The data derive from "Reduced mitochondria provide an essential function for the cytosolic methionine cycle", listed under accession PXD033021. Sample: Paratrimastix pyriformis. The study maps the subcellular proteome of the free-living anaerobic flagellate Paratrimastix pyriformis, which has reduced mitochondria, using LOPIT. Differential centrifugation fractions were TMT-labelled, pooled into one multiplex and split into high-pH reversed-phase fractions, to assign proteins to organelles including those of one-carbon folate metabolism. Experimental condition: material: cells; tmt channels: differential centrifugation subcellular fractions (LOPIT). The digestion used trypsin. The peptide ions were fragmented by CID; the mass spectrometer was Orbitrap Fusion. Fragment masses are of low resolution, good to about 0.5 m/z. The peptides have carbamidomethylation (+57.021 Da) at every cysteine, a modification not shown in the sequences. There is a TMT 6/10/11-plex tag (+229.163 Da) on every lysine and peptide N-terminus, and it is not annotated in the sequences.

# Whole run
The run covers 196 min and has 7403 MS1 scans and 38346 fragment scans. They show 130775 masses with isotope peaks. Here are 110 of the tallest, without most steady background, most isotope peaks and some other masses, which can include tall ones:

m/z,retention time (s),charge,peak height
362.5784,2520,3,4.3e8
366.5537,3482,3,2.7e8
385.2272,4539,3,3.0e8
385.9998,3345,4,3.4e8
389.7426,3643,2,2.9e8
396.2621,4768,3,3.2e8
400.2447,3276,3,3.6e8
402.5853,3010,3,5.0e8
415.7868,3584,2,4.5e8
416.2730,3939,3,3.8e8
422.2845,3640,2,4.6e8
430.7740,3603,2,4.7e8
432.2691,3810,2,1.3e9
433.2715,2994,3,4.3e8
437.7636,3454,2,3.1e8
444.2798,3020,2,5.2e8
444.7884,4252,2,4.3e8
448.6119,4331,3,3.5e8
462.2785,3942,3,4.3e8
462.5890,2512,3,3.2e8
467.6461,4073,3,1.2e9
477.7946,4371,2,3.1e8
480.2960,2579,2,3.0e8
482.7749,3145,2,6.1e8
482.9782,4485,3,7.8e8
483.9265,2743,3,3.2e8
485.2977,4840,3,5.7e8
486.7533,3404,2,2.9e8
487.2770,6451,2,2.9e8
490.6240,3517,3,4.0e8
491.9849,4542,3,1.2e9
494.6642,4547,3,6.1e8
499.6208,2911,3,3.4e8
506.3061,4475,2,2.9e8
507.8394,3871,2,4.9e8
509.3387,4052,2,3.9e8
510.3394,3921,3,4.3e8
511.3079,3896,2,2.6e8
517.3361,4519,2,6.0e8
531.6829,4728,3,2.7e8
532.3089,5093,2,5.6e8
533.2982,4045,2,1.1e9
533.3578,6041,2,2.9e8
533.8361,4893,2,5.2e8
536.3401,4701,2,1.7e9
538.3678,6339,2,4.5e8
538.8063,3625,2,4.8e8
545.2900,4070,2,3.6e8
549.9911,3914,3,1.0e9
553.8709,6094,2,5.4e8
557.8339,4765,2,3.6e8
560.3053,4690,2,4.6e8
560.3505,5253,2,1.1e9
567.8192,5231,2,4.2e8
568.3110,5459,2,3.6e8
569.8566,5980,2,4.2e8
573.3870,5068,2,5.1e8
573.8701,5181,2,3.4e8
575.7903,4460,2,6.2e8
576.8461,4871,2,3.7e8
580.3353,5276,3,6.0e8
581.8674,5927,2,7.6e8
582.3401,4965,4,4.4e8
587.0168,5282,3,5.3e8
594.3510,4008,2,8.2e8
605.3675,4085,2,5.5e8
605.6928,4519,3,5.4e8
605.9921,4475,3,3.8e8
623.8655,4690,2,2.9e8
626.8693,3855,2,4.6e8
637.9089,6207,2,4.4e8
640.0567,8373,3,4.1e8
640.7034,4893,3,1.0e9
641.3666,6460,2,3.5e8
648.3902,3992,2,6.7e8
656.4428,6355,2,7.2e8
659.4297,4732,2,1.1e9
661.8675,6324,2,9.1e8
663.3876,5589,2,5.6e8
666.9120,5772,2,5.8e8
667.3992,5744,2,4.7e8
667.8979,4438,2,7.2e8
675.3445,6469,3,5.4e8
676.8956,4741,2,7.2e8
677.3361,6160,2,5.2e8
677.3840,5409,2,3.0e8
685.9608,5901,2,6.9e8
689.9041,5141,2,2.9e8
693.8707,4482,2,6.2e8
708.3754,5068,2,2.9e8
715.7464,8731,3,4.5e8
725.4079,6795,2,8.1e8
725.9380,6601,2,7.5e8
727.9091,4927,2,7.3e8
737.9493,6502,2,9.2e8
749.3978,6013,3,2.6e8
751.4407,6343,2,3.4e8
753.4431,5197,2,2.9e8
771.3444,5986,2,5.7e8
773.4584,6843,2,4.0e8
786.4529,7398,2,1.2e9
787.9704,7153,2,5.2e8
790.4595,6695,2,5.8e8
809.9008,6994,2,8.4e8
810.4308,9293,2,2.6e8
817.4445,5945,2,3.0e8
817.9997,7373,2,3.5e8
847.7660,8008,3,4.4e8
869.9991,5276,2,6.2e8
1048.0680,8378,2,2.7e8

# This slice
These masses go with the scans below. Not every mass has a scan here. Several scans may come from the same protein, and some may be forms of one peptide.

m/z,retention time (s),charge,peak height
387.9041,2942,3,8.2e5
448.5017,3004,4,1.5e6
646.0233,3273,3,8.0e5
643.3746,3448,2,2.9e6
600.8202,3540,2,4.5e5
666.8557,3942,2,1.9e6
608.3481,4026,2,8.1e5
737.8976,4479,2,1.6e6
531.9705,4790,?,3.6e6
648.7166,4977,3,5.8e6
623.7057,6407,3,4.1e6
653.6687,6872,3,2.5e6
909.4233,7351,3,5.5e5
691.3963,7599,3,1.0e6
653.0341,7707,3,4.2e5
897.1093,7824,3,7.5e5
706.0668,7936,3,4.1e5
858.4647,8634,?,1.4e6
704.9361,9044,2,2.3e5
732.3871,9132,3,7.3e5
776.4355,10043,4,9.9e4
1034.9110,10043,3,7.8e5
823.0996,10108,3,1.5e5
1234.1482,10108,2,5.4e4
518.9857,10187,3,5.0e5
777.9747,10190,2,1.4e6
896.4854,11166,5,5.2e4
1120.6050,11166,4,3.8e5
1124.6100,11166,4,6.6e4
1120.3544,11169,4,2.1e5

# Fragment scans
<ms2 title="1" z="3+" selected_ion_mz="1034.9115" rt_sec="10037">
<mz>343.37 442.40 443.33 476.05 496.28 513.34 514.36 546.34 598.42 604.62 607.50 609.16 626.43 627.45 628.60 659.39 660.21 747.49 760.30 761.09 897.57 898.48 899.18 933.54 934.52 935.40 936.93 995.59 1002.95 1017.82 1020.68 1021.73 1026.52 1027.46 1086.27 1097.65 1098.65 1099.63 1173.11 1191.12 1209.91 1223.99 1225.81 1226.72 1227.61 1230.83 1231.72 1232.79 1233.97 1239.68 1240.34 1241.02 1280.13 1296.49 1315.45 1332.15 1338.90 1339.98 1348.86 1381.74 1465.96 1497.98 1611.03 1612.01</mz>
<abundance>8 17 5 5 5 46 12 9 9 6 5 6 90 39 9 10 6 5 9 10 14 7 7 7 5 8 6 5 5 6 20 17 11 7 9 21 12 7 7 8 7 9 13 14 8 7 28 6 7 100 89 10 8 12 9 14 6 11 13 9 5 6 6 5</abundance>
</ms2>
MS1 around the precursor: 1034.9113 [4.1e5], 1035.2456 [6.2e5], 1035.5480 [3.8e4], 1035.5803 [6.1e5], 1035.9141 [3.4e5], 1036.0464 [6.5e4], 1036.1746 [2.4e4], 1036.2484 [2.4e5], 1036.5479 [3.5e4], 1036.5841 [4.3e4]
Proposed peptides: {"LVALPPLSPDLFNSALQAEHTLAQTAR": "99%"}
Source protein: U3 small nucleolar RNA-associated protein 6 (PAPYR_1408, A0ABQ8USW3)
Fragment ions:
m/z 343.37: b1
m/z 442.40: b2
m/z 443.33: b2 iso1
m/z 513.34: b3
m/z 514.36: b3 iso1
m/z 546.34: y5
m/z 598.42: a4
m/z 626.43: b4
m/z 627.45: b4 iso1
m/z 659.39: y6
m/z 760.30: y7
m/z 897.57: y8
m/z 898.48: y8 iso1
m/z 933.54: b7
m/z 934.52: b7 iso1
m/z 1020.68: b8
m/z 1026.52: y9
m/z 1027.46: y9 iso1
m/z 1097.65: y10
m/z 1098.65: y10 iso1
m/z 1225.81: y11
m/z 1232.79: b10

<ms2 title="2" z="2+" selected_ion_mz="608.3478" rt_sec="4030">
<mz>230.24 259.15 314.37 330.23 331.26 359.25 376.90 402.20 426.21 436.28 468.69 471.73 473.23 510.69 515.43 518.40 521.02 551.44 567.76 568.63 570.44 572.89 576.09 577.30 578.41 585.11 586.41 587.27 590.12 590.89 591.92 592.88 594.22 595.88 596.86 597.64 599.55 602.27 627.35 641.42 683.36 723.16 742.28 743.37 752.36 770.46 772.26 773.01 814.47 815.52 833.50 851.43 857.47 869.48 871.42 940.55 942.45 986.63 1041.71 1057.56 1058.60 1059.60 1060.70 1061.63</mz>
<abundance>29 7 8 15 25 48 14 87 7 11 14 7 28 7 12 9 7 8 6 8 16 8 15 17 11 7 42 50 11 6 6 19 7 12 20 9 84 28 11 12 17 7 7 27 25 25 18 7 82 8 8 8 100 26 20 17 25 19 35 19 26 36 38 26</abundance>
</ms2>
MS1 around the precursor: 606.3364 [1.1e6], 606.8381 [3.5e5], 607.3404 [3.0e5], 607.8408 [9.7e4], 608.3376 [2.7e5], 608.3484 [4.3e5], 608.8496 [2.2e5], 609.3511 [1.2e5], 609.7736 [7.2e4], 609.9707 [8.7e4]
Proposed peptides: {"GDAPLSVATR": "99%"}
Source protein: Adenosine kinase (PAPYR_2824, A0ABQ8UTT9)
Fragment ions:
m/z 402.20: b2
m/z 473.23: b3
m/z 570.44: b4
m/z 599.55: prec-H2O²⁺
m/z 683.36: b5
m/z 743.37: y7
m/z 752.36: b6-H2O
m/z 770.46: b6
m/z 814.47: y8
m/z 815.52: y8 iso1
m/z 851.43: b7-H2O
m/z 869.48: b7
m/z 940.55: b8
m/z 1041.71: b9

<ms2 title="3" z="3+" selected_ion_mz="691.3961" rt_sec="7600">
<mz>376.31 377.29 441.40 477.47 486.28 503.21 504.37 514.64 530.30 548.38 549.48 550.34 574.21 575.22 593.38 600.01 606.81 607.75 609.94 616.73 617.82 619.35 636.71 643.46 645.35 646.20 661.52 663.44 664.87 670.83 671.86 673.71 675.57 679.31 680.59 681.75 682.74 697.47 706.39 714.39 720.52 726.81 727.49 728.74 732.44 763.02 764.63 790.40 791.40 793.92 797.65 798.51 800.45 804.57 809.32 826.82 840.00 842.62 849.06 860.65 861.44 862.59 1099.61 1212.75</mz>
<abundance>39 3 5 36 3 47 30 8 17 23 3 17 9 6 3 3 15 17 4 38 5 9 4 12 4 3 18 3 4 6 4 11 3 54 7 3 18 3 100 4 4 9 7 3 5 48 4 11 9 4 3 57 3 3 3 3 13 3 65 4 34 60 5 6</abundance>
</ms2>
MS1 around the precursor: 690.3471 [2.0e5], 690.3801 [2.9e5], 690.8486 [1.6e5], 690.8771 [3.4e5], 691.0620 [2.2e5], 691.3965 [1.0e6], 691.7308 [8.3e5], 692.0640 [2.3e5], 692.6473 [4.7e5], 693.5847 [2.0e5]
Proposed peptides: {"N[+0.9840]GALADQAGALQALATK": "85%", "NGALADQ[+0.9840]AGALQALATK": "5%"}
Too few site-determining ions to place the modification firmly.
Source protein: Neuroblastoma-amplified sequence (PAPYR_3688, A0ABQ8UM75)
Fragment ions, taking the likeliest candidate:
m/z 376.31: y1
m/z 377.29: y1 iso1
m/z 477.47: y2
m/z 486.28: b8²⁺
m/z 530.30: y3-H2O
m/z 548.38: y3
m/z 549.48: y3 iso1
m/z 550.34: b10²⁺
m/z 606.81: b11²⁺
m/z 643.46: y4-H2O
m/z 661.52: y4
m/z 706.39: b13²⁺
m/z 732.44: y5
m/z 763.02: b14²⁺
m/z 798.51: b15²⁺
m/z 800.45: y14²⁺
m/z 840.00: b16-H2O²⁺
m/z 842.62: y6-H2O
m/z 849.06: b16²⁺
m/z 860.65: y6
m/z 1099.61: b10
m/z 1212.75: b11

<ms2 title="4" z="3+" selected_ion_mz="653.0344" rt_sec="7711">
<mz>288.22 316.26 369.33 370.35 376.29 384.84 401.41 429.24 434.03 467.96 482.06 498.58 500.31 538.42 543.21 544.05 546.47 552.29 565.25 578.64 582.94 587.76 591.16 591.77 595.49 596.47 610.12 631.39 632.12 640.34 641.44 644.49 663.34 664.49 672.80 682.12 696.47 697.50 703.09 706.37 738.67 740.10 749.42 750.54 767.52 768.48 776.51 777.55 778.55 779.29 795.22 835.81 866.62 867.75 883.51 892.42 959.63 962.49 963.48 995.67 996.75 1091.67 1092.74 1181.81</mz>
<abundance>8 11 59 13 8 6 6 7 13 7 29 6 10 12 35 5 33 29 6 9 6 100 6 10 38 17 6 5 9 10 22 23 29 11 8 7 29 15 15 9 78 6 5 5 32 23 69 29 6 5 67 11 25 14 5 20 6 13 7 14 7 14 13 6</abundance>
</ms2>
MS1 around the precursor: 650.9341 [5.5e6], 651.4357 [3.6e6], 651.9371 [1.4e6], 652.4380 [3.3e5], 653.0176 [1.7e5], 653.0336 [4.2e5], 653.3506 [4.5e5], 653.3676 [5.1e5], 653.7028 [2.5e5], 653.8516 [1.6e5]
Proposed peptides: {"GNVYLWEVATGHLLR": "99%"}
Source protein: Uncharacterized protein (PAPYR_2042, A0ABQ8UQP7)
Fragment ions:
m/z 288.22: y2
m/z 434.03: y8²⁺
m/z 498.58: y9²⁺
m/z 500.31: b3
m/z 538.42: y4
m/z 546.47: b7²⁺
m/z 591.77: y10²⁺
m/z 595.49: y5
m/z 596.47: y5 iso1
m/z 631.39: b9²⁺
m/z 663.34: b4
m/z 664.49: b4 iso1
m/z 682.12: b10²⁺
m/z 696.47: y6
m/z 697.50: y6 iso1
m/z 767.52: y7
m/z 776.51: b5
m/z 777.55: b5 iso1
m/z 835.81: b13²⁺ or y14²⁺
m/z 866.62: y8
m/z 867.75: y8 iso1
m/z 892.42: b14²⁺
m/z 962.49: b6
m/z 963.48: b6 iso1
m/z 995.67: y9
m/z 996.75: y9 iso1
m/z 1091.67: b7
m/z 1181.81: y10

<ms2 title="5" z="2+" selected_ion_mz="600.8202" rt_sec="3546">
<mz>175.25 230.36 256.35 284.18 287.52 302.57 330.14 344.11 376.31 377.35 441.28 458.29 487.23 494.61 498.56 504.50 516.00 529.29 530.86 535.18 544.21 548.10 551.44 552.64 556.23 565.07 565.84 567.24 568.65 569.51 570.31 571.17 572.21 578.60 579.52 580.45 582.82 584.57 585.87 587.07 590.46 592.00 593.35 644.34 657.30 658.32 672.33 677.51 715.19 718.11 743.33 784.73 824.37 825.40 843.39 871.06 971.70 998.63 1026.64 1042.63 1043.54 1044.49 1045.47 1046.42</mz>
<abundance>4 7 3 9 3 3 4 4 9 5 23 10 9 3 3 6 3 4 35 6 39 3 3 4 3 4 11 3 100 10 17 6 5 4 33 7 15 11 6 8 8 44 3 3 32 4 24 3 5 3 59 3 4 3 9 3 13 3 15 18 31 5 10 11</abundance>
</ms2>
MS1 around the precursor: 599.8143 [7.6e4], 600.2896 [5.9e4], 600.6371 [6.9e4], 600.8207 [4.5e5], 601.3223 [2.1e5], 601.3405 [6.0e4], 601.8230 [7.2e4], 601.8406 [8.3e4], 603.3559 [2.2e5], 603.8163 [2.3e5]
Proposed peptides: {"GAGEGAAPWR": "80%"}
Source protein: Neuroblastoma-amplified sequence (PAPYR_3688, A0ABQ8UM75), if the peptide is right
Fragment ions:
m/z 330.14: a2
m/z 344.11: y2-NH3
m/z 441.28: y3-NH3
m/z 458.29: y3
m/z 529.29: y4
m/z 544.21: b4
m/z 592.00: prec-H2O²⁺
m/z 644.34: a6
m/z 657.30: y6
m/z 658.32: y6 iso1
m/z 672.33: b6
m/z 743.33: b7
m/z 843.39: y8
m/z 1026.64: b9

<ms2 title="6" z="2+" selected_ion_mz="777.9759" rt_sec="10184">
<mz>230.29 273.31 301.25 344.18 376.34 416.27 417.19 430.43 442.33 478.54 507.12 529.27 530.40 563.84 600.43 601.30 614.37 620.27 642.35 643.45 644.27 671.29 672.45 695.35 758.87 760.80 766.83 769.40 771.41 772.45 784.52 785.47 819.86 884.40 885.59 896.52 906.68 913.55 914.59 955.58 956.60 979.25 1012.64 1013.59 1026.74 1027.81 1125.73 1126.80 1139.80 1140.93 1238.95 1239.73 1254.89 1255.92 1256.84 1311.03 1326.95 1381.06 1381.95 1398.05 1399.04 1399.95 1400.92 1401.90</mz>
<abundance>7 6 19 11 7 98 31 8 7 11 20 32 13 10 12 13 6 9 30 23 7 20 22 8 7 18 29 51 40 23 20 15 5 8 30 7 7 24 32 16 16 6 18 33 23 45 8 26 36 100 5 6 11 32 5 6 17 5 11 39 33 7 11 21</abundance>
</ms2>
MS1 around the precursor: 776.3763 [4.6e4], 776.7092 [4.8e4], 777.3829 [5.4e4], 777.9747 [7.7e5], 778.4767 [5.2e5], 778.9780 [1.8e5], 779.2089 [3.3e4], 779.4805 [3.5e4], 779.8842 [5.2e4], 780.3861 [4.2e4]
Proposed peptides: {"ADLLELAGLLAAR": "99%"}
Source protein: Neuroblastoma-amplified sequence (PAPYR_3688, A0ABQ8UM75)
Fragment ions:
m/z 273.31: a1
m/z 301.25: b1
m/z 416.27: b2
m/z 417.19: b2 iso1
m/z 430.43: y4
m/z 529.27: b3
m/z 530.40: b3 iso1
m/z 600.43: y6
m/z 614.37: a4
m/z 642.35: b4
m/z 671.29: y7
m/z 771.41: b5
m/z 772.45: b5 iso1
m/z 784.52: y8
m/z 884.40: b6
m/z 896.52: y9-NH3
m/z 913.55: y9
m/z 955.58: b7
m/z 1012.64: b8
m/z 1026.74: y10
m/z 1125.73: b9
m/z 1139.80: y11
m/z 1254.89: y12

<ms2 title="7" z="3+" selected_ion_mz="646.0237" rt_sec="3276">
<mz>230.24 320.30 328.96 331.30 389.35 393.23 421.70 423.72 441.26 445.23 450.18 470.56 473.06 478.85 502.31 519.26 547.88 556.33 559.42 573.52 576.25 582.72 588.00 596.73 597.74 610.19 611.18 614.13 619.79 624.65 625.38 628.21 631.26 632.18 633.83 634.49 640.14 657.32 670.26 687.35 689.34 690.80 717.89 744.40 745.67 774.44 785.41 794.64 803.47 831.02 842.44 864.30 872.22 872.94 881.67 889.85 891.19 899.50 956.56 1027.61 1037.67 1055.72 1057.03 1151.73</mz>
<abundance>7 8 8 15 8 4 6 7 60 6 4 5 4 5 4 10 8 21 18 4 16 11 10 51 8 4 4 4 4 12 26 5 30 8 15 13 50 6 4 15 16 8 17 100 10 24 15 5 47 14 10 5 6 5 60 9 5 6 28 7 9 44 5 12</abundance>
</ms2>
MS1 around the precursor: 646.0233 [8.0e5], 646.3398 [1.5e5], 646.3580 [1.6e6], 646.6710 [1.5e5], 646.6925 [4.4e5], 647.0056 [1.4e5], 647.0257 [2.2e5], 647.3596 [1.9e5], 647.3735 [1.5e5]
Proposed peptides: {"TPQTQGGGVHGQGILTR": "99%"}
Source protein: Endonuclease/exonuclease/phosphatase domain-containing protein (PAPYR_3151, A0ABQ8UQH1)
Fragment ions:
m/z 331.30: b1
m/z 389.35: y3
m/z 441.26: y8²⁺
m/z 478.85: b8²⁺
m/z 502.31: y4
m/z 519.26: y10²⁺ or b9-H2O²⁺
m/z 547.88: y11²⁺
m/z 556.33: b3
m/z 559.42: y5
m/z 576.25: y12²⁺
m/z 588.00: b10-H2O²⁺
m/z 596.73: b10²⁺
m/z 625.38: b11²⁺
m/z 640.14: prec-H2O³⁺
m/z 657.32: b4
m/z 687.35: y6
m/z 689.34: b12²⁺
m/z 717.89: b13²⁺
m/z 744.40: y7
m/z 774.44: b14²⁺
m/z 785.41: b5
m/z 803.47: y16²⁺
m/z 831.02: b15²⁺
m/z 842.44: b6
m/z 881.67: b16²⁺ or y8
m/z 899.50: b7
m/z 956.56: b8
m/z 1037.67: y10
m/z 1055.72: b9
m/z 1151.73: y12

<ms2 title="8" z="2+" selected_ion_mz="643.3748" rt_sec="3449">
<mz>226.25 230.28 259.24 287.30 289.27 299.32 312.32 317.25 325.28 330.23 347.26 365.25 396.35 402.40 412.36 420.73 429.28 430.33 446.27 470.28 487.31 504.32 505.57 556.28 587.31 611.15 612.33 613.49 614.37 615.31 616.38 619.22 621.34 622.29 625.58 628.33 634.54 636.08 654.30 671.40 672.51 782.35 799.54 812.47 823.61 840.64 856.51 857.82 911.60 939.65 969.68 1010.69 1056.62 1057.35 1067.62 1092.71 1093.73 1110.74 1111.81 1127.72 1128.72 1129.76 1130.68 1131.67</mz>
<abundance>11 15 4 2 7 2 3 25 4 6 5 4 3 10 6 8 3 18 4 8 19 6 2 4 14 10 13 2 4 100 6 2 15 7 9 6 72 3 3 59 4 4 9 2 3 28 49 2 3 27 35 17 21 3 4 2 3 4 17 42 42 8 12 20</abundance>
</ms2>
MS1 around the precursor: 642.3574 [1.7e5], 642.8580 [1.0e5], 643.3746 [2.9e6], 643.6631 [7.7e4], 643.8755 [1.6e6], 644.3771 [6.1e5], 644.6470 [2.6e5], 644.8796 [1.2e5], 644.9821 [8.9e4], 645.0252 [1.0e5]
Proposed peptides: {"SLGQPQVATR": "99%"}
Source protein: Neuroblastoma-amplified sequence (PAPYR_3688, A0ABQ8UM75)
Fragment ions:
m/z 259.24: y2-NH3
m/z 289.27: a1
m/z 317.25: b1
m/z 330.23: y3-NH3
m/z 347.26: y3
m/z 402.40: a2
m/z 412.36: b2-H2O
m/z 430.33: b2
m/z 446.27: y4
m/z 487.31: b3
m/z 556.28: y5-H2O
m/z 587.31: a4
m/z 615.31: b4
m/z 616.38: b4 iso1
m/z 634.54: prec-H2O²⁺
m/z 671.40: y6
m/z 672.51: y6 iso1
m/z 799.54: y7
m/z 823.61: b6-NH3
m/z 840.64: b6
m/z 856.51: y8
m/z 911.60: a7
m/z 939.65: b7
m/z 969.68: y9
m/z 1010.69: b8
m/z 1093.73: b9-H2O
m/z 1111.81: b9

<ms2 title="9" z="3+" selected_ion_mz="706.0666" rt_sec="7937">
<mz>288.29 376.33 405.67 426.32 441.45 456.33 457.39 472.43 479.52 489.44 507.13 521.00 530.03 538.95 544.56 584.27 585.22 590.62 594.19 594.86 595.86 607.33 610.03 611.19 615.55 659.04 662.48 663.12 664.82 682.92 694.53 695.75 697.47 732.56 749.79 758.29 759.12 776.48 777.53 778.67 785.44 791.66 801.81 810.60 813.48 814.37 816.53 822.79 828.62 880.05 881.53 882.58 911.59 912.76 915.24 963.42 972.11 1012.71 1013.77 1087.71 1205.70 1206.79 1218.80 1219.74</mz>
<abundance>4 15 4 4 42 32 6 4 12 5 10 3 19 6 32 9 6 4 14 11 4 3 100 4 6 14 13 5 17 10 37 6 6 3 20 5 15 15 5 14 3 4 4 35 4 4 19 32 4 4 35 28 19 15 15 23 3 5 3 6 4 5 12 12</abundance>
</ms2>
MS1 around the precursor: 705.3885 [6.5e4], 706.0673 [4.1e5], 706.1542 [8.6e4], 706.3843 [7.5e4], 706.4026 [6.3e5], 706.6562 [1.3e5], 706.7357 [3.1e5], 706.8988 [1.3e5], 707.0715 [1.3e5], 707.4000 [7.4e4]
Proposed peptides: {"VAPETTFTEPTLQLALR": "60%"}
Source protein: small monomeric GTPase (PAPYR_2199, A0ABQ8UXY5), if the peptide is right
Fragment ions:
m/z 288.29: y2
m/z 456.33: y8²⁺
m/z 472.43: y4
m/z 521.00: y9²⁺
m/z 530.03: b8-H2O²⁺
m/z 538.95: b8²⁺
m/z 759.12: b12²⁺
m/z 810.60: y14²⁺
m/z 822.79: b13²⁺
m/z 828.62: b6
m/z 911.59: y8
m/z 915.24: b15²⁺
m/z 1205.70: b9

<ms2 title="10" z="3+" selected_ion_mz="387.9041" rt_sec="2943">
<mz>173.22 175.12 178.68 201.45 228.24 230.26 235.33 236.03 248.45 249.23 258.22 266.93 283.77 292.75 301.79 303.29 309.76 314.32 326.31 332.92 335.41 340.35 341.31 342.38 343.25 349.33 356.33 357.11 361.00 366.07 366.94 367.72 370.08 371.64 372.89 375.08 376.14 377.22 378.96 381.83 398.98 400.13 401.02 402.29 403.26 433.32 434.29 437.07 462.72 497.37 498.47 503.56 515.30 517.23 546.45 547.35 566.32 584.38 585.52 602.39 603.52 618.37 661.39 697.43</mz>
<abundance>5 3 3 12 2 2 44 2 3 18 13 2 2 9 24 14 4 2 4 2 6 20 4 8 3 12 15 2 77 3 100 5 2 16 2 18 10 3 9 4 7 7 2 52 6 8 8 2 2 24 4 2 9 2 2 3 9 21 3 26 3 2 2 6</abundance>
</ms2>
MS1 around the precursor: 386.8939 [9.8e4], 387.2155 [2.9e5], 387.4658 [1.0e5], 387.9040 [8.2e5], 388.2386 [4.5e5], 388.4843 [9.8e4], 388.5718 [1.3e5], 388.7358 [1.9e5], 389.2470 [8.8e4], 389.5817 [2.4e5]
Proposed peptides: not identified

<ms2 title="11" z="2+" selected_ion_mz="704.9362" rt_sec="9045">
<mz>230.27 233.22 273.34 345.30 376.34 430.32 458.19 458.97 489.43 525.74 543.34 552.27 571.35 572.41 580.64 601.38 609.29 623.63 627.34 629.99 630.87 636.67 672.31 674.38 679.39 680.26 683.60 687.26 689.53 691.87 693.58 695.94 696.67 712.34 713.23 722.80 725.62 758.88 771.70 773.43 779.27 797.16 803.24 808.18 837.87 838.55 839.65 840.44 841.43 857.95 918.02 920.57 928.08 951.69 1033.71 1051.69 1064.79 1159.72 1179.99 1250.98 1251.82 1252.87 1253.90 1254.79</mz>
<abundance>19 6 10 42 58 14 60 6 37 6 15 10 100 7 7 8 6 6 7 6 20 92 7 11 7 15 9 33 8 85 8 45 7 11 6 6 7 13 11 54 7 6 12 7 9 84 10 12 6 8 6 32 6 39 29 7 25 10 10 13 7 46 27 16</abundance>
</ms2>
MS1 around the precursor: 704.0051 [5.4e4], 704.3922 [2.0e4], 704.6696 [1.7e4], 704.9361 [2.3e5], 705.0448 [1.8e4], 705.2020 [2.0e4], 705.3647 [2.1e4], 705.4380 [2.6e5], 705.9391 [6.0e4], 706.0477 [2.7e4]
Proposed peptides: {"DLIMAFLK": "99%"}
Source protein: Adenosine kinase (PAPYR_2824, A0ABQ8UTT9)
Fragment ions:
m/z 345.30: b1
m/z 376.34: y1
m/z 430.32: a2
m/z 458.19: b2
m/z 489.43: y2
m/z 543.34: a3
m/z 571.35: b3
m/z 572.41: b3 iso1
m/z 636.67: y3
m/z 689.53: y4-H2O
m/z 695.94: prec-H2O²⁺
m/z 773.43: b5
m/z 838.55: y5
m/z 839.65: y5 iso1
m/z 920.57: b6
m/z 951.69: y6
m/z 1033.71: b7
m/z 1064.79: y7

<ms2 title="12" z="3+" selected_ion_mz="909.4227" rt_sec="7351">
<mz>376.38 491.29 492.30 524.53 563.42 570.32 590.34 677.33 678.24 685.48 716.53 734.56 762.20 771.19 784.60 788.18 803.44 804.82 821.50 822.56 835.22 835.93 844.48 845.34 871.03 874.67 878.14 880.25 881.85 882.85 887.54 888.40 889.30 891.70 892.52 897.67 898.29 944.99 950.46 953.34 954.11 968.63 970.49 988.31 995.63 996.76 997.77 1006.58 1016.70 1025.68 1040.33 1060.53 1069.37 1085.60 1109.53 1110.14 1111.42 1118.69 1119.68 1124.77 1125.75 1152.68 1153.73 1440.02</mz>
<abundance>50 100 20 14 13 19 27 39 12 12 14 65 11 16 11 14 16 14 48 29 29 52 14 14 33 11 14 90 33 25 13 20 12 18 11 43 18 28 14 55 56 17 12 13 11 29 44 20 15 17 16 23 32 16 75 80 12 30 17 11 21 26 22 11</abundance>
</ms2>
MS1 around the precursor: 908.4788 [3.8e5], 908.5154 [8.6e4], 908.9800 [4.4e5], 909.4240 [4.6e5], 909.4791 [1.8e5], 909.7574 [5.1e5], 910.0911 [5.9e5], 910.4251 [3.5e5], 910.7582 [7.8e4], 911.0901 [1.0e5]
Proposed peptides: {"AGVLDCCFGDDTM[+15.9949]AFSGSVDK": "99%"}
Source protein: Mitotic checkpoint protein BUB3.1 (PAPYR_1510, A0ABQ8UUT2)
Fragment ions:
m/z 376.38: y1
m/z 491.29: y2
m/z 492.30: y2 iso1
m/z 570.32: b4
m/z 590.34: y3
m/z 677.33: y4
m/z 678.24: y4 iso1
m/z 685.48: b5
m/z 716.53: y5-H2O
m/z 734.56: y5
m/z 771.19: b12²⁺
m/z 788.18: y13²⁺
m/z 803.44: y6-H2O
m/z 821.50: y6
m/z 822.56: y6 iso1
m/z 844.48: b13²⁺
m/z 871.03: b14-H2O²⁺
m/z 880.25: b14²⁺
m/z 950.46: y7-H2O
m/z 953.34: b15²⁺
m/z 968.63: y7
m/z 1016.70: b17-H2O²⁺
m/z 1025.68: b17²⁺
m/z 1069.37: b18²⁺
m/z 1109.53: b19-H2O²⁺
m/z 1118.69: b19²⁺
m/z 1152.68: b8
m/z 1153.73: b8 iso1

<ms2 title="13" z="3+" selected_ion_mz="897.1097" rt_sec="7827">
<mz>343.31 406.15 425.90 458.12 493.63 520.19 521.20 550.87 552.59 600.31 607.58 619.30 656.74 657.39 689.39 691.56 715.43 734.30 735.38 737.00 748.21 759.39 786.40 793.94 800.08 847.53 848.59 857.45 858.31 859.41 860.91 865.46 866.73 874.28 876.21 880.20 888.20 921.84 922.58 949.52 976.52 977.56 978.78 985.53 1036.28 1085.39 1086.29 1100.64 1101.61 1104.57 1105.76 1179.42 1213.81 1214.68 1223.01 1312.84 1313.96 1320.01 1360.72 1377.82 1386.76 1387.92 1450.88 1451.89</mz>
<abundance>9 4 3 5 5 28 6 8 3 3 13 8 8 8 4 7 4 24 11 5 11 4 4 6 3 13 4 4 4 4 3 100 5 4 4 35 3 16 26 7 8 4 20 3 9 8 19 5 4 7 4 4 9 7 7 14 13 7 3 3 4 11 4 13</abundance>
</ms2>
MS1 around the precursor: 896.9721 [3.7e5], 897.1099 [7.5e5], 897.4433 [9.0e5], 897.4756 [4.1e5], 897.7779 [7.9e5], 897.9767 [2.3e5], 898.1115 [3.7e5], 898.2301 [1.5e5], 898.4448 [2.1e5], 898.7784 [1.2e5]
Proposed peptides: {"ELQDAQADIVCLQEIDVNCAR": "99%"}
Source protein: Endonuclease/exonuclease/phosphatase domain-containing protein (PAPYR_3151, A0ABQ8UQH1)
Fragment ions:
m/z 406.15: y3
m/z 520.19: y4
m/z 521.20: y4 iso1
m/z 607.58: b9²⁺
m/z 619.30: y5
m/z 656.74: b10²⁺
m/z 689.39: y11²⁺
m/z 715.43: b4
m/z 734.30: y6
m/z 735.38: y6 iso1
m/z 737.00: b11²⁺
m/z 847.53: y7
m/z 857.45: b13²⁺
m/z 921.84: b14²⁺
m/z 976.52: y8
m/z 977.56: y8 iso1
m/z 978.78: b15²⁺
m/z 985.53: b7
m/z 1036.28: b16²⁺
m/z 1085.39: b17²⁺
m/z 1100.64: b8
m/z 1101.61: b8 iso1
m/z 1104.57: y9
m/z 1105.76: y9 iso1
m/z 1213.81: b9 or b19-H2O²⁺
m/z 1312.84: b10
m/z 1313.96: b10 iso1
m/z 1377.82: y11

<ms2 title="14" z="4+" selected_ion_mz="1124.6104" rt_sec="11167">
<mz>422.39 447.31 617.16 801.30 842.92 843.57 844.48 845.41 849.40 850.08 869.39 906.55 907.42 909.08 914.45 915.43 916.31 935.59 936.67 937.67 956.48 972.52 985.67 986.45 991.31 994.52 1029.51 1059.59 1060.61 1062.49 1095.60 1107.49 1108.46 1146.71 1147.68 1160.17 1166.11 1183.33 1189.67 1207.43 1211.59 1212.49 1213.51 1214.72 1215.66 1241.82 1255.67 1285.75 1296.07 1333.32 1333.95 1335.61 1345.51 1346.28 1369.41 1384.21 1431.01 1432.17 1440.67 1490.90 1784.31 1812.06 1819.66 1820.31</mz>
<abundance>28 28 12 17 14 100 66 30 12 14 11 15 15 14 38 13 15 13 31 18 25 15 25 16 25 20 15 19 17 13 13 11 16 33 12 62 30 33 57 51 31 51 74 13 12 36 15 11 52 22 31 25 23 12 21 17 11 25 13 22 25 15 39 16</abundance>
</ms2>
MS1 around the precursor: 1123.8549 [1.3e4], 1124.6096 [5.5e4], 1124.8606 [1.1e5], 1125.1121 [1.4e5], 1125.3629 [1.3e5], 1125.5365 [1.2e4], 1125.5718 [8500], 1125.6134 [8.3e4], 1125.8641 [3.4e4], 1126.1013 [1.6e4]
Proposed peptides: {"TNVLMGTLSPAQLAAITSYQM[+15.9949]SVGTLTDVTQAAAPEAVAK as its M+1 isotope": "85%"}
Source protein: COMPASS component SPP1 (PAPYR_6242, A0ABQ8UI68)
Fragment ions:
m/z 422.39: y6²⁺
m/z 447.31: y2
m/z 843.57: y6
m/z 844.48: y6 iso1
m/z 914.45: y7
m/z 915.43: y7 iso1
m/z 936.67: y17²⁺
m/z 985.67: y8
m/z 1029.51: y19²⁺
m/z 1059.59: b8
m/z 1146.71: b9
m/z 1147.68: b9 iso1
m/z 1285.75: y11

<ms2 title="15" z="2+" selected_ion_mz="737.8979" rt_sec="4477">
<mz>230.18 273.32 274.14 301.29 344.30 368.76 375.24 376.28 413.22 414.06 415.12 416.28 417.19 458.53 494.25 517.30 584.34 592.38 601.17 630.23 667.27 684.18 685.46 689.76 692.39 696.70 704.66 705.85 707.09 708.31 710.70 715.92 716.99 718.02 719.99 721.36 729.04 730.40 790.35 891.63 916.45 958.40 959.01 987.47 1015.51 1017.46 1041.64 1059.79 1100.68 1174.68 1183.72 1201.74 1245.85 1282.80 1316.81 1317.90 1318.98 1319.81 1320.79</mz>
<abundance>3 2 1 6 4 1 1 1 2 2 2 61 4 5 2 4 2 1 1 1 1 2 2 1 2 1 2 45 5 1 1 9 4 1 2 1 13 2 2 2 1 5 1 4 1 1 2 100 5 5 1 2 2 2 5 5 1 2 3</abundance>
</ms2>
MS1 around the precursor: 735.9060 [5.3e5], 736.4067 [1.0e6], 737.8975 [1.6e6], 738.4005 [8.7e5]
Proposed peptides: {"ADPATCAAITVR": "99%"}
Source protein: Neuroblastoma-amplified sequence (PAPYR_3688, A0ABQ8UM75)
Fragment ions:
m/z 301.29: b1
m/z 416.28: b2
m/z 417.19: b2 iso1
m/z 685.46: b5
m/z 729.04: prec-H2O²⁺
m/z 891.63: y8
m/z 987.47: b8
m/z 1059.79: y10
m/z 1100.68: b9
m/z 1174.68: y11
m/z 1201.74: b10

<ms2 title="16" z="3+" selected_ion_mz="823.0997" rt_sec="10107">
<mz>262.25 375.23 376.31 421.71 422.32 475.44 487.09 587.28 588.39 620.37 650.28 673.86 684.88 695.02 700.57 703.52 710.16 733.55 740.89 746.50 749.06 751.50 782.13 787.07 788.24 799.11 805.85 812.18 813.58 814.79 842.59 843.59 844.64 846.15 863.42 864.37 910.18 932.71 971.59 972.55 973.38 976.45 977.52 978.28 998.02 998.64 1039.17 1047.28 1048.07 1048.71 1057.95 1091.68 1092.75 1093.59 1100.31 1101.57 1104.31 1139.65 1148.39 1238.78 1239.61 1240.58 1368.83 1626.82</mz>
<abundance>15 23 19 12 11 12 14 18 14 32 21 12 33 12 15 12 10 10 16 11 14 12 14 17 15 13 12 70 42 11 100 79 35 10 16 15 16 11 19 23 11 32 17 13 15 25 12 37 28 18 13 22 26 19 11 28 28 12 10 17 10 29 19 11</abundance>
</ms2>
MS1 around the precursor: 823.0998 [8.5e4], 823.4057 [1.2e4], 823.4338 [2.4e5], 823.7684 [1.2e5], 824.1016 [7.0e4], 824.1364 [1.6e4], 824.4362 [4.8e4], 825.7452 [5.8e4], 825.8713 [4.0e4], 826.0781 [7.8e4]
Proposed peptides: {"LEDLYLDFEEEPSALVLSR": "99%"}
Source protein: F-box domain-containing protein (PAPYR_10346, A0ABQ8U905)
Fragment ions:
m/z 262.25: y2
m/z 375.23: y3
m/z 587.28: b3 or y5
m/z 700.57: b4
m/z 746.50: y13²⁺
m/z 749.06: b10²⁺
m/z 813.58: b11²⁺
m/z 842.59: y8
m/z 863.42: b5
m/z 971.59: y9
m/z 976.45: b6
m/z 977.52: b6 iso1
m/z 998.64: y17²⁺
m/z 1047.28: b16²⁺
m/z 1091.68: b7
m/z 1238.78: b8
m/z 1239.61: b8 iso1

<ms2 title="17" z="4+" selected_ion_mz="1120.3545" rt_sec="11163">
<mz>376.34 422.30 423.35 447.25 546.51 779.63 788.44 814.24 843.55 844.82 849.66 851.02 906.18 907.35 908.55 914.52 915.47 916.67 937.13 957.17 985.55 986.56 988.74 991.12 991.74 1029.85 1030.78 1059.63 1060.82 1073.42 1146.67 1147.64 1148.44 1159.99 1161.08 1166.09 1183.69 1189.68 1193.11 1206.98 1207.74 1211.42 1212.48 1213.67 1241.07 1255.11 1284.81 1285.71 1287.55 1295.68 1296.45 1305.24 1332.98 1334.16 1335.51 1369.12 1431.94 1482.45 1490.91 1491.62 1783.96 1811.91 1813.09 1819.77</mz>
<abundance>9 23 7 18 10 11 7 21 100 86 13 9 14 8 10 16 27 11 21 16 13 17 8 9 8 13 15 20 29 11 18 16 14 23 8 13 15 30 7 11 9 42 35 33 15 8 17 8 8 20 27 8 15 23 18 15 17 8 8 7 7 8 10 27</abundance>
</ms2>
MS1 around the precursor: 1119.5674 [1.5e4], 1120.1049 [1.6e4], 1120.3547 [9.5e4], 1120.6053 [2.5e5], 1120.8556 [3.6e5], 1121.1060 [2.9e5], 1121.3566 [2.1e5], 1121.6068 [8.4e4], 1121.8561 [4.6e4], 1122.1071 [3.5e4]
Proposed peptides: {"TNVLMGTLSPAQLAAITSYQMSVGTLTDVTQAAAPEAVAK": "90%"}
Source protein: COMPASS component SPP1 (PAPYR_6242, A0ABQ8UI68)
Fragment ions:
m/z 376.34: y1
m/z 422.30: y6²⁺
m/z 447.25: y2
m/z 546.51: y3
m/z 788.44: b5
m/z 843.55: y6
m/z 849.66: b15²⁺
m/z 906.18: b16²⁺
m/z 914.52: y7
m/z 985.55: y8
m/z 1029.85: y19²⁺
m/z 1059.63: b8
m/z 1146.67: b9
m/z 1147.64: b9 iso1
m/z 1211.42: b21²⁺
m/z 1241.07: y22²⁺
m/z 1255.11: b22²⁺
m/z 1332.98: b24²⁺

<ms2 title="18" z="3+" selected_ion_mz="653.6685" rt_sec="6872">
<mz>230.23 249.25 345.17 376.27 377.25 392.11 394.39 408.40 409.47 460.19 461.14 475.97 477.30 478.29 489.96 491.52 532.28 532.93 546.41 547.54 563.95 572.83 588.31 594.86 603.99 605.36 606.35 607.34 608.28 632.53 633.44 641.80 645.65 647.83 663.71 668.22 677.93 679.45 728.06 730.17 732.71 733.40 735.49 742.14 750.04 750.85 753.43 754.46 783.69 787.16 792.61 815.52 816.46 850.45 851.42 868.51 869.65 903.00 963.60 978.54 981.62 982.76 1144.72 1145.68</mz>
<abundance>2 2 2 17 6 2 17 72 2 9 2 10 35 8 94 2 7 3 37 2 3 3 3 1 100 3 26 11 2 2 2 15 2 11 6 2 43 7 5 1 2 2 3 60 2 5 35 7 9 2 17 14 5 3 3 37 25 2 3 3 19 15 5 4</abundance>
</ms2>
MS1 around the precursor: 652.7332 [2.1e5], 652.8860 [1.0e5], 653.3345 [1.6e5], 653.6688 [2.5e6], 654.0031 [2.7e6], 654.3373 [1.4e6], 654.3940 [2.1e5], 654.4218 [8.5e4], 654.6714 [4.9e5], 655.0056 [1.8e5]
Proposed peptides: {"DDFAHYIDFETK": "99%"}
Source protein: U3 small nucleolar RNA-associated protein 6 (PAPYR_1408, A0ABQ8USW3)
Fragment ions:
m/z 345.17: b1
m/z 376.27: y1
m/z 408.40: b5²⁺
m/z 460.19: b2
m/z 461.14: b2 iso1
m/z 477.30: y2
m/z 478.29: y2 iso1
m/z 489.96: b6²⁺
m/z 491.52: y6²⁺
m/z 546.41: b7²⁺
m/z 563.95: y7-H2O²⁺
m/z 572.83: y7²⁺
m/z 588.31: y3-H2O
m/z 603.99: b8²⁺
m/z 606.35: y3
m/z 641.80: y8²⁺
m/z 647.83: prec-H2O³⁺
m/z 735.49: y4-H2O
m/z 742.14: b10²⁺
m/z 750.85: y10²⁺
m/z 753.43: y4
m/z 754.46: y4 iso1
m/z 792.61: b11²⁺
m/z 815.52: b5
m/z 816.46: b5 iso1
m/z 850.45: y5-H2O
m/z 851.42: y5-NH3
m/z 868.51: y5
m/z 869.65: y5 iso1
m/z 963.60: y6-H2O
m/z 978.54: b6
m/z 981.62: y6
m/z 982.76: y6 iso1
m/z 1144.72: y7
m/z 1145.68: y7 iso1

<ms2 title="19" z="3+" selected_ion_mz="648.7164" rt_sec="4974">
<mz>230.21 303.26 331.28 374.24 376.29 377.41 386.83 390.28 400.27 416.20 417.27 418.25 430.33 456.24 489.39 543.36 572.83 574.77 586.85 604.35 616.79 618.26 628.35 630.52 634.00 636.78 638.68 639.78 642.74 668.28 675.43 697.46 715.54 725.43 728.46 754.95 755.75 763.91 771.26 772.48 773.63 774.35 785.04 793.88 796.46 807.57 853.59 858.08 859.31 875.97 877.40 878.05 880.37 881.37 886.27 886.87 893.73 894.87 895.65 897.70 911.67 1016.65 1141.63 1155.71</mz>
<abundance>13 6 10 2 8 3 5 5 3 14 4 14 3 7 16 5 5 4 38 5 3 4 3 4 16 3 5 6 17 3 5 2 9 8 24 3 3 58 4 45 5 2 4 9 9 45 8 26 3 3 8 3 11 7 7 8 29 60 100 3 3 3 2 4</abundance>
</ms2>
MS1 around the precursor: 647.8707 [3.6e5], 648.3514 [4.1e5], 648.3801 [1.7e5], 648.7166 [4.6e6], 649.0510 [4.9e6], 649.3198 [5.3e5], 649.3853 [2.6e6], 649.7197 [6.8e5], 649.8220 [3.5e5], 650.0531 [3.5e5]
Proposed peptides: {"TSPPLAGYRPGELK": "99%"}
Source protein: U3 small nucleolar RNA-associated protein 6 (PAPYR_1408, A0ABQ8USW3)
Fragment ions:
m/z 303.26: a1
m/z 331.28: b1
m/z 376.29: y1
m/z 377.41: y1 iso1
m/z 386.83: y5²⁺
m/z 390.28: a2
m/z 400.27: b2-H2O
m/z 418.25: b2
m/z 489.39: y2
m/z 574.77: y8²⁺
m/z 586.85: b9²⁺
m/z 642.74: prec-H2O³⁺
m/z 675.43: y4
m/z 697.46: a5
m/z 715.54: y11²⁺
m/z 725.43: b5
m/z 728.46: b12²⁺
m/z 763.91: y12²⁺
m/z 772.48: y5
m/z 773.63: y5 iso1
m/z 785.04: b13²⁺
m/z 796.46: b6
m/z 807.57: y13²⁺
m/z 853.59: b7
m/z 1016.65: b8

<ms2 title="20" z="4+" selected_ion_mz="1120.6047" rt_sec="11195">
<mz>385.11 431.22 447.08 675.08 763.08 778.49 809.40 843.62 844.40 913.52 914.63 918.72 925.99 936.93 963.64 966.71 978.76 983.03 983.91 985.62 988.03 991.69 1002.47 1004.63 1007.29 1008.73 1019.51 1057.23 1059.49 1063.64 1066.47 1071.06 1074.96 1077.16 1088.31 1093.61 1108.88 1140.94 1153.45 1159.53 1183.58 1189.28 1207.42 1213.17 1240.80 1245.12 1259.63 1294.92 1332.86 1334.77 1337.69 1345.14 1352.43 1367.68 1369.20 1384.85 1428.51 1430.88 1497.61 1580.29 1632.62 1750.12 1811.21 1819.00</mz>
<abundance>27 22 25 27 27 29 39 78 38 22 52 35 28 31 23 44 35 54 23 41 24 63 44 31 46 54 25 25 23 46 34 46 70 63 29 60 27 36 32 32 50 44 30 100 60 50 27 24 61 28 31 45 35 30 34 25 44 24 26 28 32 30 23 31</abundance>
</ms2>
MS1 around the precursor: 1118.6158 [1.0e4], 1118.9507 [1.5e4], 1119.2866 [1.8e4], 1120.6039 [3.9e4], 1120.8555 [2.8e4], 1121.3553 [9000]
Proposed peptides: {"TNVLMGTLSPAQLAAITSYQMSVGTLTDVTQAAAPEAVAK as its M+1 isotope": "80%"}
Source protein: COMPASS component SPP1 (PAPYR_6242, A0ABQ8UI68), if the peptide is right
Fragment ions:
m/z 447.08: y2
m/z 778.49: b13²⁺
m/z 843.62: y6
m/z 914.63: y7
m/z 985.62: y8
m/z 1059.49: b8
m/z 1159.53: y21²⁺
m/z 1240.80: y22²⁺
m/z 1332.86: b24²⁺
m/z 1334.77: y24²⁺
m/z 1384.85: y12
m/z 1430.88: b26-H2O²⁺
m/z 1811.21: b16

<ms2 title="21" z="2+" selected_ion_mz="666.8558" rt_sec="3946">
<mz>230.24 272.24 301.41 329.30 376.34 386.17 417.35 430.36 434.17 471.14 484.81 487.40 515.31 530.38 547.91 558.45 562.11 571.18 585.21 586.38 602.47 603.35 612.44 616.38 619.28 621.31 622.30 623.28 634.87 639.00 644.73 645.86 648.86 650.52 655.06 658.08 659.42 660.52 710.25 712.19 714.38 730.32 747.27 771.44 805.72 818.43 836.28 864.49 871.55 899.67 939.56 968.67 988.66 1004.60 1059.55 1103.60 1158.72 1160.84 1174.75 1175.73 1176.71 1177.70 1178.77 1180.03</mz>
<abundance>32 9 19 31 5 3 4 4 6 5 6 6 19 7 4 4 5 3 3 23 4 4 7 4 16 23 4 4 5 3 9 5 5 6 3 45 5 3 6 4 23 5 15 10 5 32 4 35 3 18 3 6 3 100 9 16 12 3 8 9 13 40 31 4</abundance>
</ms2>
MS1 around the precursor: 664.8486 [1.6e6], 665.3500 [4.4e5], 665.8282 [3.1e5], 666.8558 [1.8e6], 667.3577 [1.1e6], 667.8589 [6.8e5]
Proposed peptides: {"VWAQGQCVR": "99%"}
Source protein: Uncharacterized protein (PAPYR_2042, A0ABQ8UQP7)
Fragment ions:
m/z 301.41: a1
m/z 329.30: b1
m/z 434.17: y3
m/z 487.40: a2
m/z 515.31: b2
m/z 558.45: a3
m/z 586.38: b3
m/z 619.28: y5
m/z 658.08: prec-H2O²⁺
m/z 714.38: b4
m/z 730.32: y6-NH3
m/z 747.27: y6
m/z 771.44: b5
m/z 818.43: y7
m/z 871.55: a6
m/z 899.67: b6
m/z 1004.60: y8
m/z 1059.55: b7
m/z 1158.72: b8

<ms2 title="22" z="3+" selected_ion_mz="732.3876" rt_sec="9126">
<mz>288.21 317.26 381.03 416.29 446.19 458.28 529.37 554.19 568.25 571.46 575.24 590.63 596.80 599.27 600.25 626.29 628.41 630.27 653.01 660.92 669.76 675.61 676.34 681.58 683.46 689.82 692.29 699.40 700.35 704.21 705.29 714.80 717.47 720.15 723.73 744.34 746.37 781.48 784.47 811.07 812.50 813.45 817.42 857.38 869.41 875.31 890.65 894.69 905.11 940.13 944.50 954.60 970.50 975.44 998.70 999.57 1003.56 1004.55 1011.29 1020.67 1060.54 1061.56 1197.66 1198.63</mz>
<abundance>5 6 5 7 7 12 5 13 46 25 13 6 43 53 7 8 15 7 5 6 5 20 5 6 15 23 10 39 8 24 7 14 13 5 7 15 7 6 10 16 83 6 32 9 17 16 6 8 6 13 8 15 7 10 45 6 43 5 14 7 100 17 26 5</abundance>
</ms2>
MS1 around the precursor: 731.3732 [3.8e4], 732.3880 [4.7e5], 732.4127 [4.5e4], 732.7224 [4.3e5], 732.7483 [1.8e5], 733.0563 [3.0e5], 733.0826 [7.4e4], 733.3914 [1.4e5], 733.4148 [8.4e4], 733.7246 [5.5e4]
Proposed peptides: {"ADLVALWHGWIEEEAAR": "99%"}
Source protein: U3 small nucleolar RNA-associated protein 6 (PAPYR_1408, A0ABQ8USW3)
Fragment ions:
m/z 288.21: y5²⁺
m/z 317.26: y3
m/z 416.29: b2
m/z 446.19: y4
m/z 529.37: b3
m/z 568.25: b8²⁺
m/z 575.24: y5
m/z 596.80: b9²⁺
m/z 599.27: y10²⁺
m/z 628.41: b4
m/z 683.46: y11-H2O²⁺
m/z 689.82: b10²⁺
m/z 692.29: y11²⁺
m/z 699.40: b5
m/z 700.35: b5 iso1
m/z 704.21: y6
m/z 705.29: y6 iso1
m/z 746.37: b11²⁺
m/z 784.47: y13²⁺
m/z 811.07: b12²⁺
m/z 812.50: b6
m/z 813.45: b6 iso1
m/z 817.42: y7
m/z 875.31: b13²⁺
m/z 890.65: y15²⁺
m/z 940.13: b14²⁺
m/z 975.44: b15²⁺
m/z 998.70: b7
m/z 999.57: b7 iso1
m/z 1003.56: y8
m/z 1004.55: y8 iso1
m/z 1011.29: b16²⁺
m/z 1060.54: y9
m/z 1061.56: y9 iso1
m/z 1197.66: y10
m/z 1198.63: y10 iso1

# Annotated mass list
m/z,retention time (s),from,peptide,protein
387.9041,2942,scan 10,unknown,-
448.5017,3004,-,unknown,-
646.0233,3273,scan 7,TPQTQGGGVHGQGILTR,Endonuclease/exonuclease/phosphatase domain-containing protein (A0ABQ8UQH1)
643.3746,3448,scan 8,SLGQPQVATR,Neuroblastoma-amplified sequence (A0ABQ8UM75)
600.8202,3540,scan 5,GAGEGAAPWR (uncertain),"Neuroblastoma-amplified sequence (A0ABQ8UM75), if the peptide is right"
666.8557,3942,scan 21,VWAQGQCVR,Uncharacterized protein (A0ABQ8UQP7)
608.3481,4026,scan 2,GDAPLSVATR,Adenosine kinase (A0ABQ8UTT9)
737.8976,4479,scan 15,ADPATCAAITVR,Neuroblastoma-amplified sequence (A0ABQ8UM75)
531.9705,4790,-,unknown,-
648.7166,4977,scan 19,TSPPLAGYRPGELK,U3 small nucleolar RNA-associated protein 6 (A0ABQ8USW3)
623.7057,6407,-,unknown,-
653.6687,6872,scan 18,DDFAHYIDFETK,U3 small nucleolar RNA-associated protein 6 (A0ABQ8USW3)
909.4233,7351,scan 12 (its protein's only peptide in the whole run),AGVLDCCFGDDTM[+15.9949]AFSGSVDK,Mitotic checkpoint protein BUB3.1 (A0ABQ8UUT2) (rests on one peptide)
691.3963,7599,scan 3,N[+0.9840]GALADQAGALQALATK (site uncertain),Neuroblastoma-amplified sequence (A0ABQ8UM75)
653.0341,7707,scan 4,GNVYLWEVATGHLLR,Uncharacterized protein (A0ABQ8UQP7)
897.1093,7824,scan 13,ELQDAQADIVCLQEIDVNCAR,Endonuclease/exonuclease/phosphatase domain-containing protein (A0ABQ8UQH1)
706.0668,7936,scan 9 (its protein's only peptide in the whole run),VAPETTFTEPTLQLALR (uncertain),"small monomeric GTPase (A0ABQ8UXY5), if the peptide is right (rests on one peptide)"
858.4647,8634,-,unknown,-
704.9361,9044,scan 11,DLIMAFLK,Adenosine kinase (A0ABQ8UTT9)
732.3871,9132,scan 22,ADLVALWHGWIEEEAAR,U3 small nucleolar RNA-associated protein 6 (A0ABQ8USW3)
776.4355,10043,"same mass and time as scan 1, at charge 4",LVALPPLSPDLFNSALQAEHTLAQTAR,U3 small nucleolar RNA-associated protein 6 (A0ABQ8USW3)
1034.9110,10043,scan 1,LVALPPLSPDLFNSALQAEHTLAQTAR,U3 small nucleolar RNA-associated protein 6 (A0ABQ8USW3)
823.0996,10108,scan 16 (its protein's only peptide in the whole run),LEDLYLDFEEEPSALVLSR,F-box domain-containing protein (A0ABQ8U905) (rests on one peptide)
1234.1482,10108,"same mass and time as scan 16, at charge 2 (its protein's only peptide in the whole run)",LEDLYLDFEEEPSALVLSR,F-box domain-containing protein (A0ABQ8U905) (rests on one peptide)
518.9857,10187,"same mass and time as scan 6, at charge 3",ADLLELAGLLAAR,Neuroblastoma-amplified sequence (A0ABQ8UM75)
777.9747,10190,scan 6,ADLLELAGLLAAR,Neuroblastoma-amplified sequence (A0ABQ8UM75)
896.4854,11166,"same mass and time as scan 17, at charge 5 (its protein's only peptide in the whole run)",TNVLMGTLSPAQLAAITSYQMSVGTLTDVTQAAAPEAVAK,COMPASS component SPP1 (A0ABQ8UI68) (rests on one peptide)
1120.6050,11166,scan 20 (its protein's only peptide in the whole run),TNVLMGTLSPAQLAAITSYQMSVGTLTDVTQAAAPEAVAK as its M+1 isotope (uncertain),"COMPASS component SPP1 (A0ABQ8UI68), if the peptide is right (rests on one peptide)"
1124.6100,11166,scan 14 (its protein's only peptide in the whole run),TNVLMGTLSPAQLAAITSYQM[+15.9949]SVGTLTDVTQAAAPEAVAK as its M+1 isotope,COMPASS component SPP1 (A0ABQ8UI68) (rests on one peptide)
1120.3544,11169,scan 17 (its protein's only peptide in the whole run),TNVLMGTLSPAQLAAITSYQMSVGTLTDVTQAAAPEAVAK,COMPASS component SPP1 (A0ABQ8UI68) (rests on one peptide)

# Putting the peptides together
- Scans 1, 18, 19 and 22: 4 peptides of U3 small nucleolar RNA-associated protein 6 (PAPYR_1408, A0ABQ8USW3). These scans cover residues 54-65, 353-366, 458-474 and 722-748 of its 1000 residues.
- Scans 2 and 11: 2 peptides of Adenosine kinase (PAPYR_2824, A0ABQ8UTT9). These scans cover residues 226-235 and 263-270 of its 533 residues.
- Scans 3, 6, 8 and 15: 4 peptides of Neuroblastoma-amplified sequence (PAPYR_3688, A0ABQ8UM75). These scans cover residues 1112-1124, 1300-1309, 2760-2771 and 2850-2866 of its 3204 residues. Scan 5 may belong here too.
- Scans 4 and 21: 2 peptides of Uncharacterized protein (PAPYR_2042, A0ABQ8UQP7). These scans cover residues 103-117 and 315-323 of its 365 residues.
- Scans 7 and 13: 2 peptides of Endonuclease/exonuclease/phosphatase domain-containing protein (PAPYR_3151, A0ABQ8UQH1). These scans cover residues 89-109 and 142-158 of its 399 residues.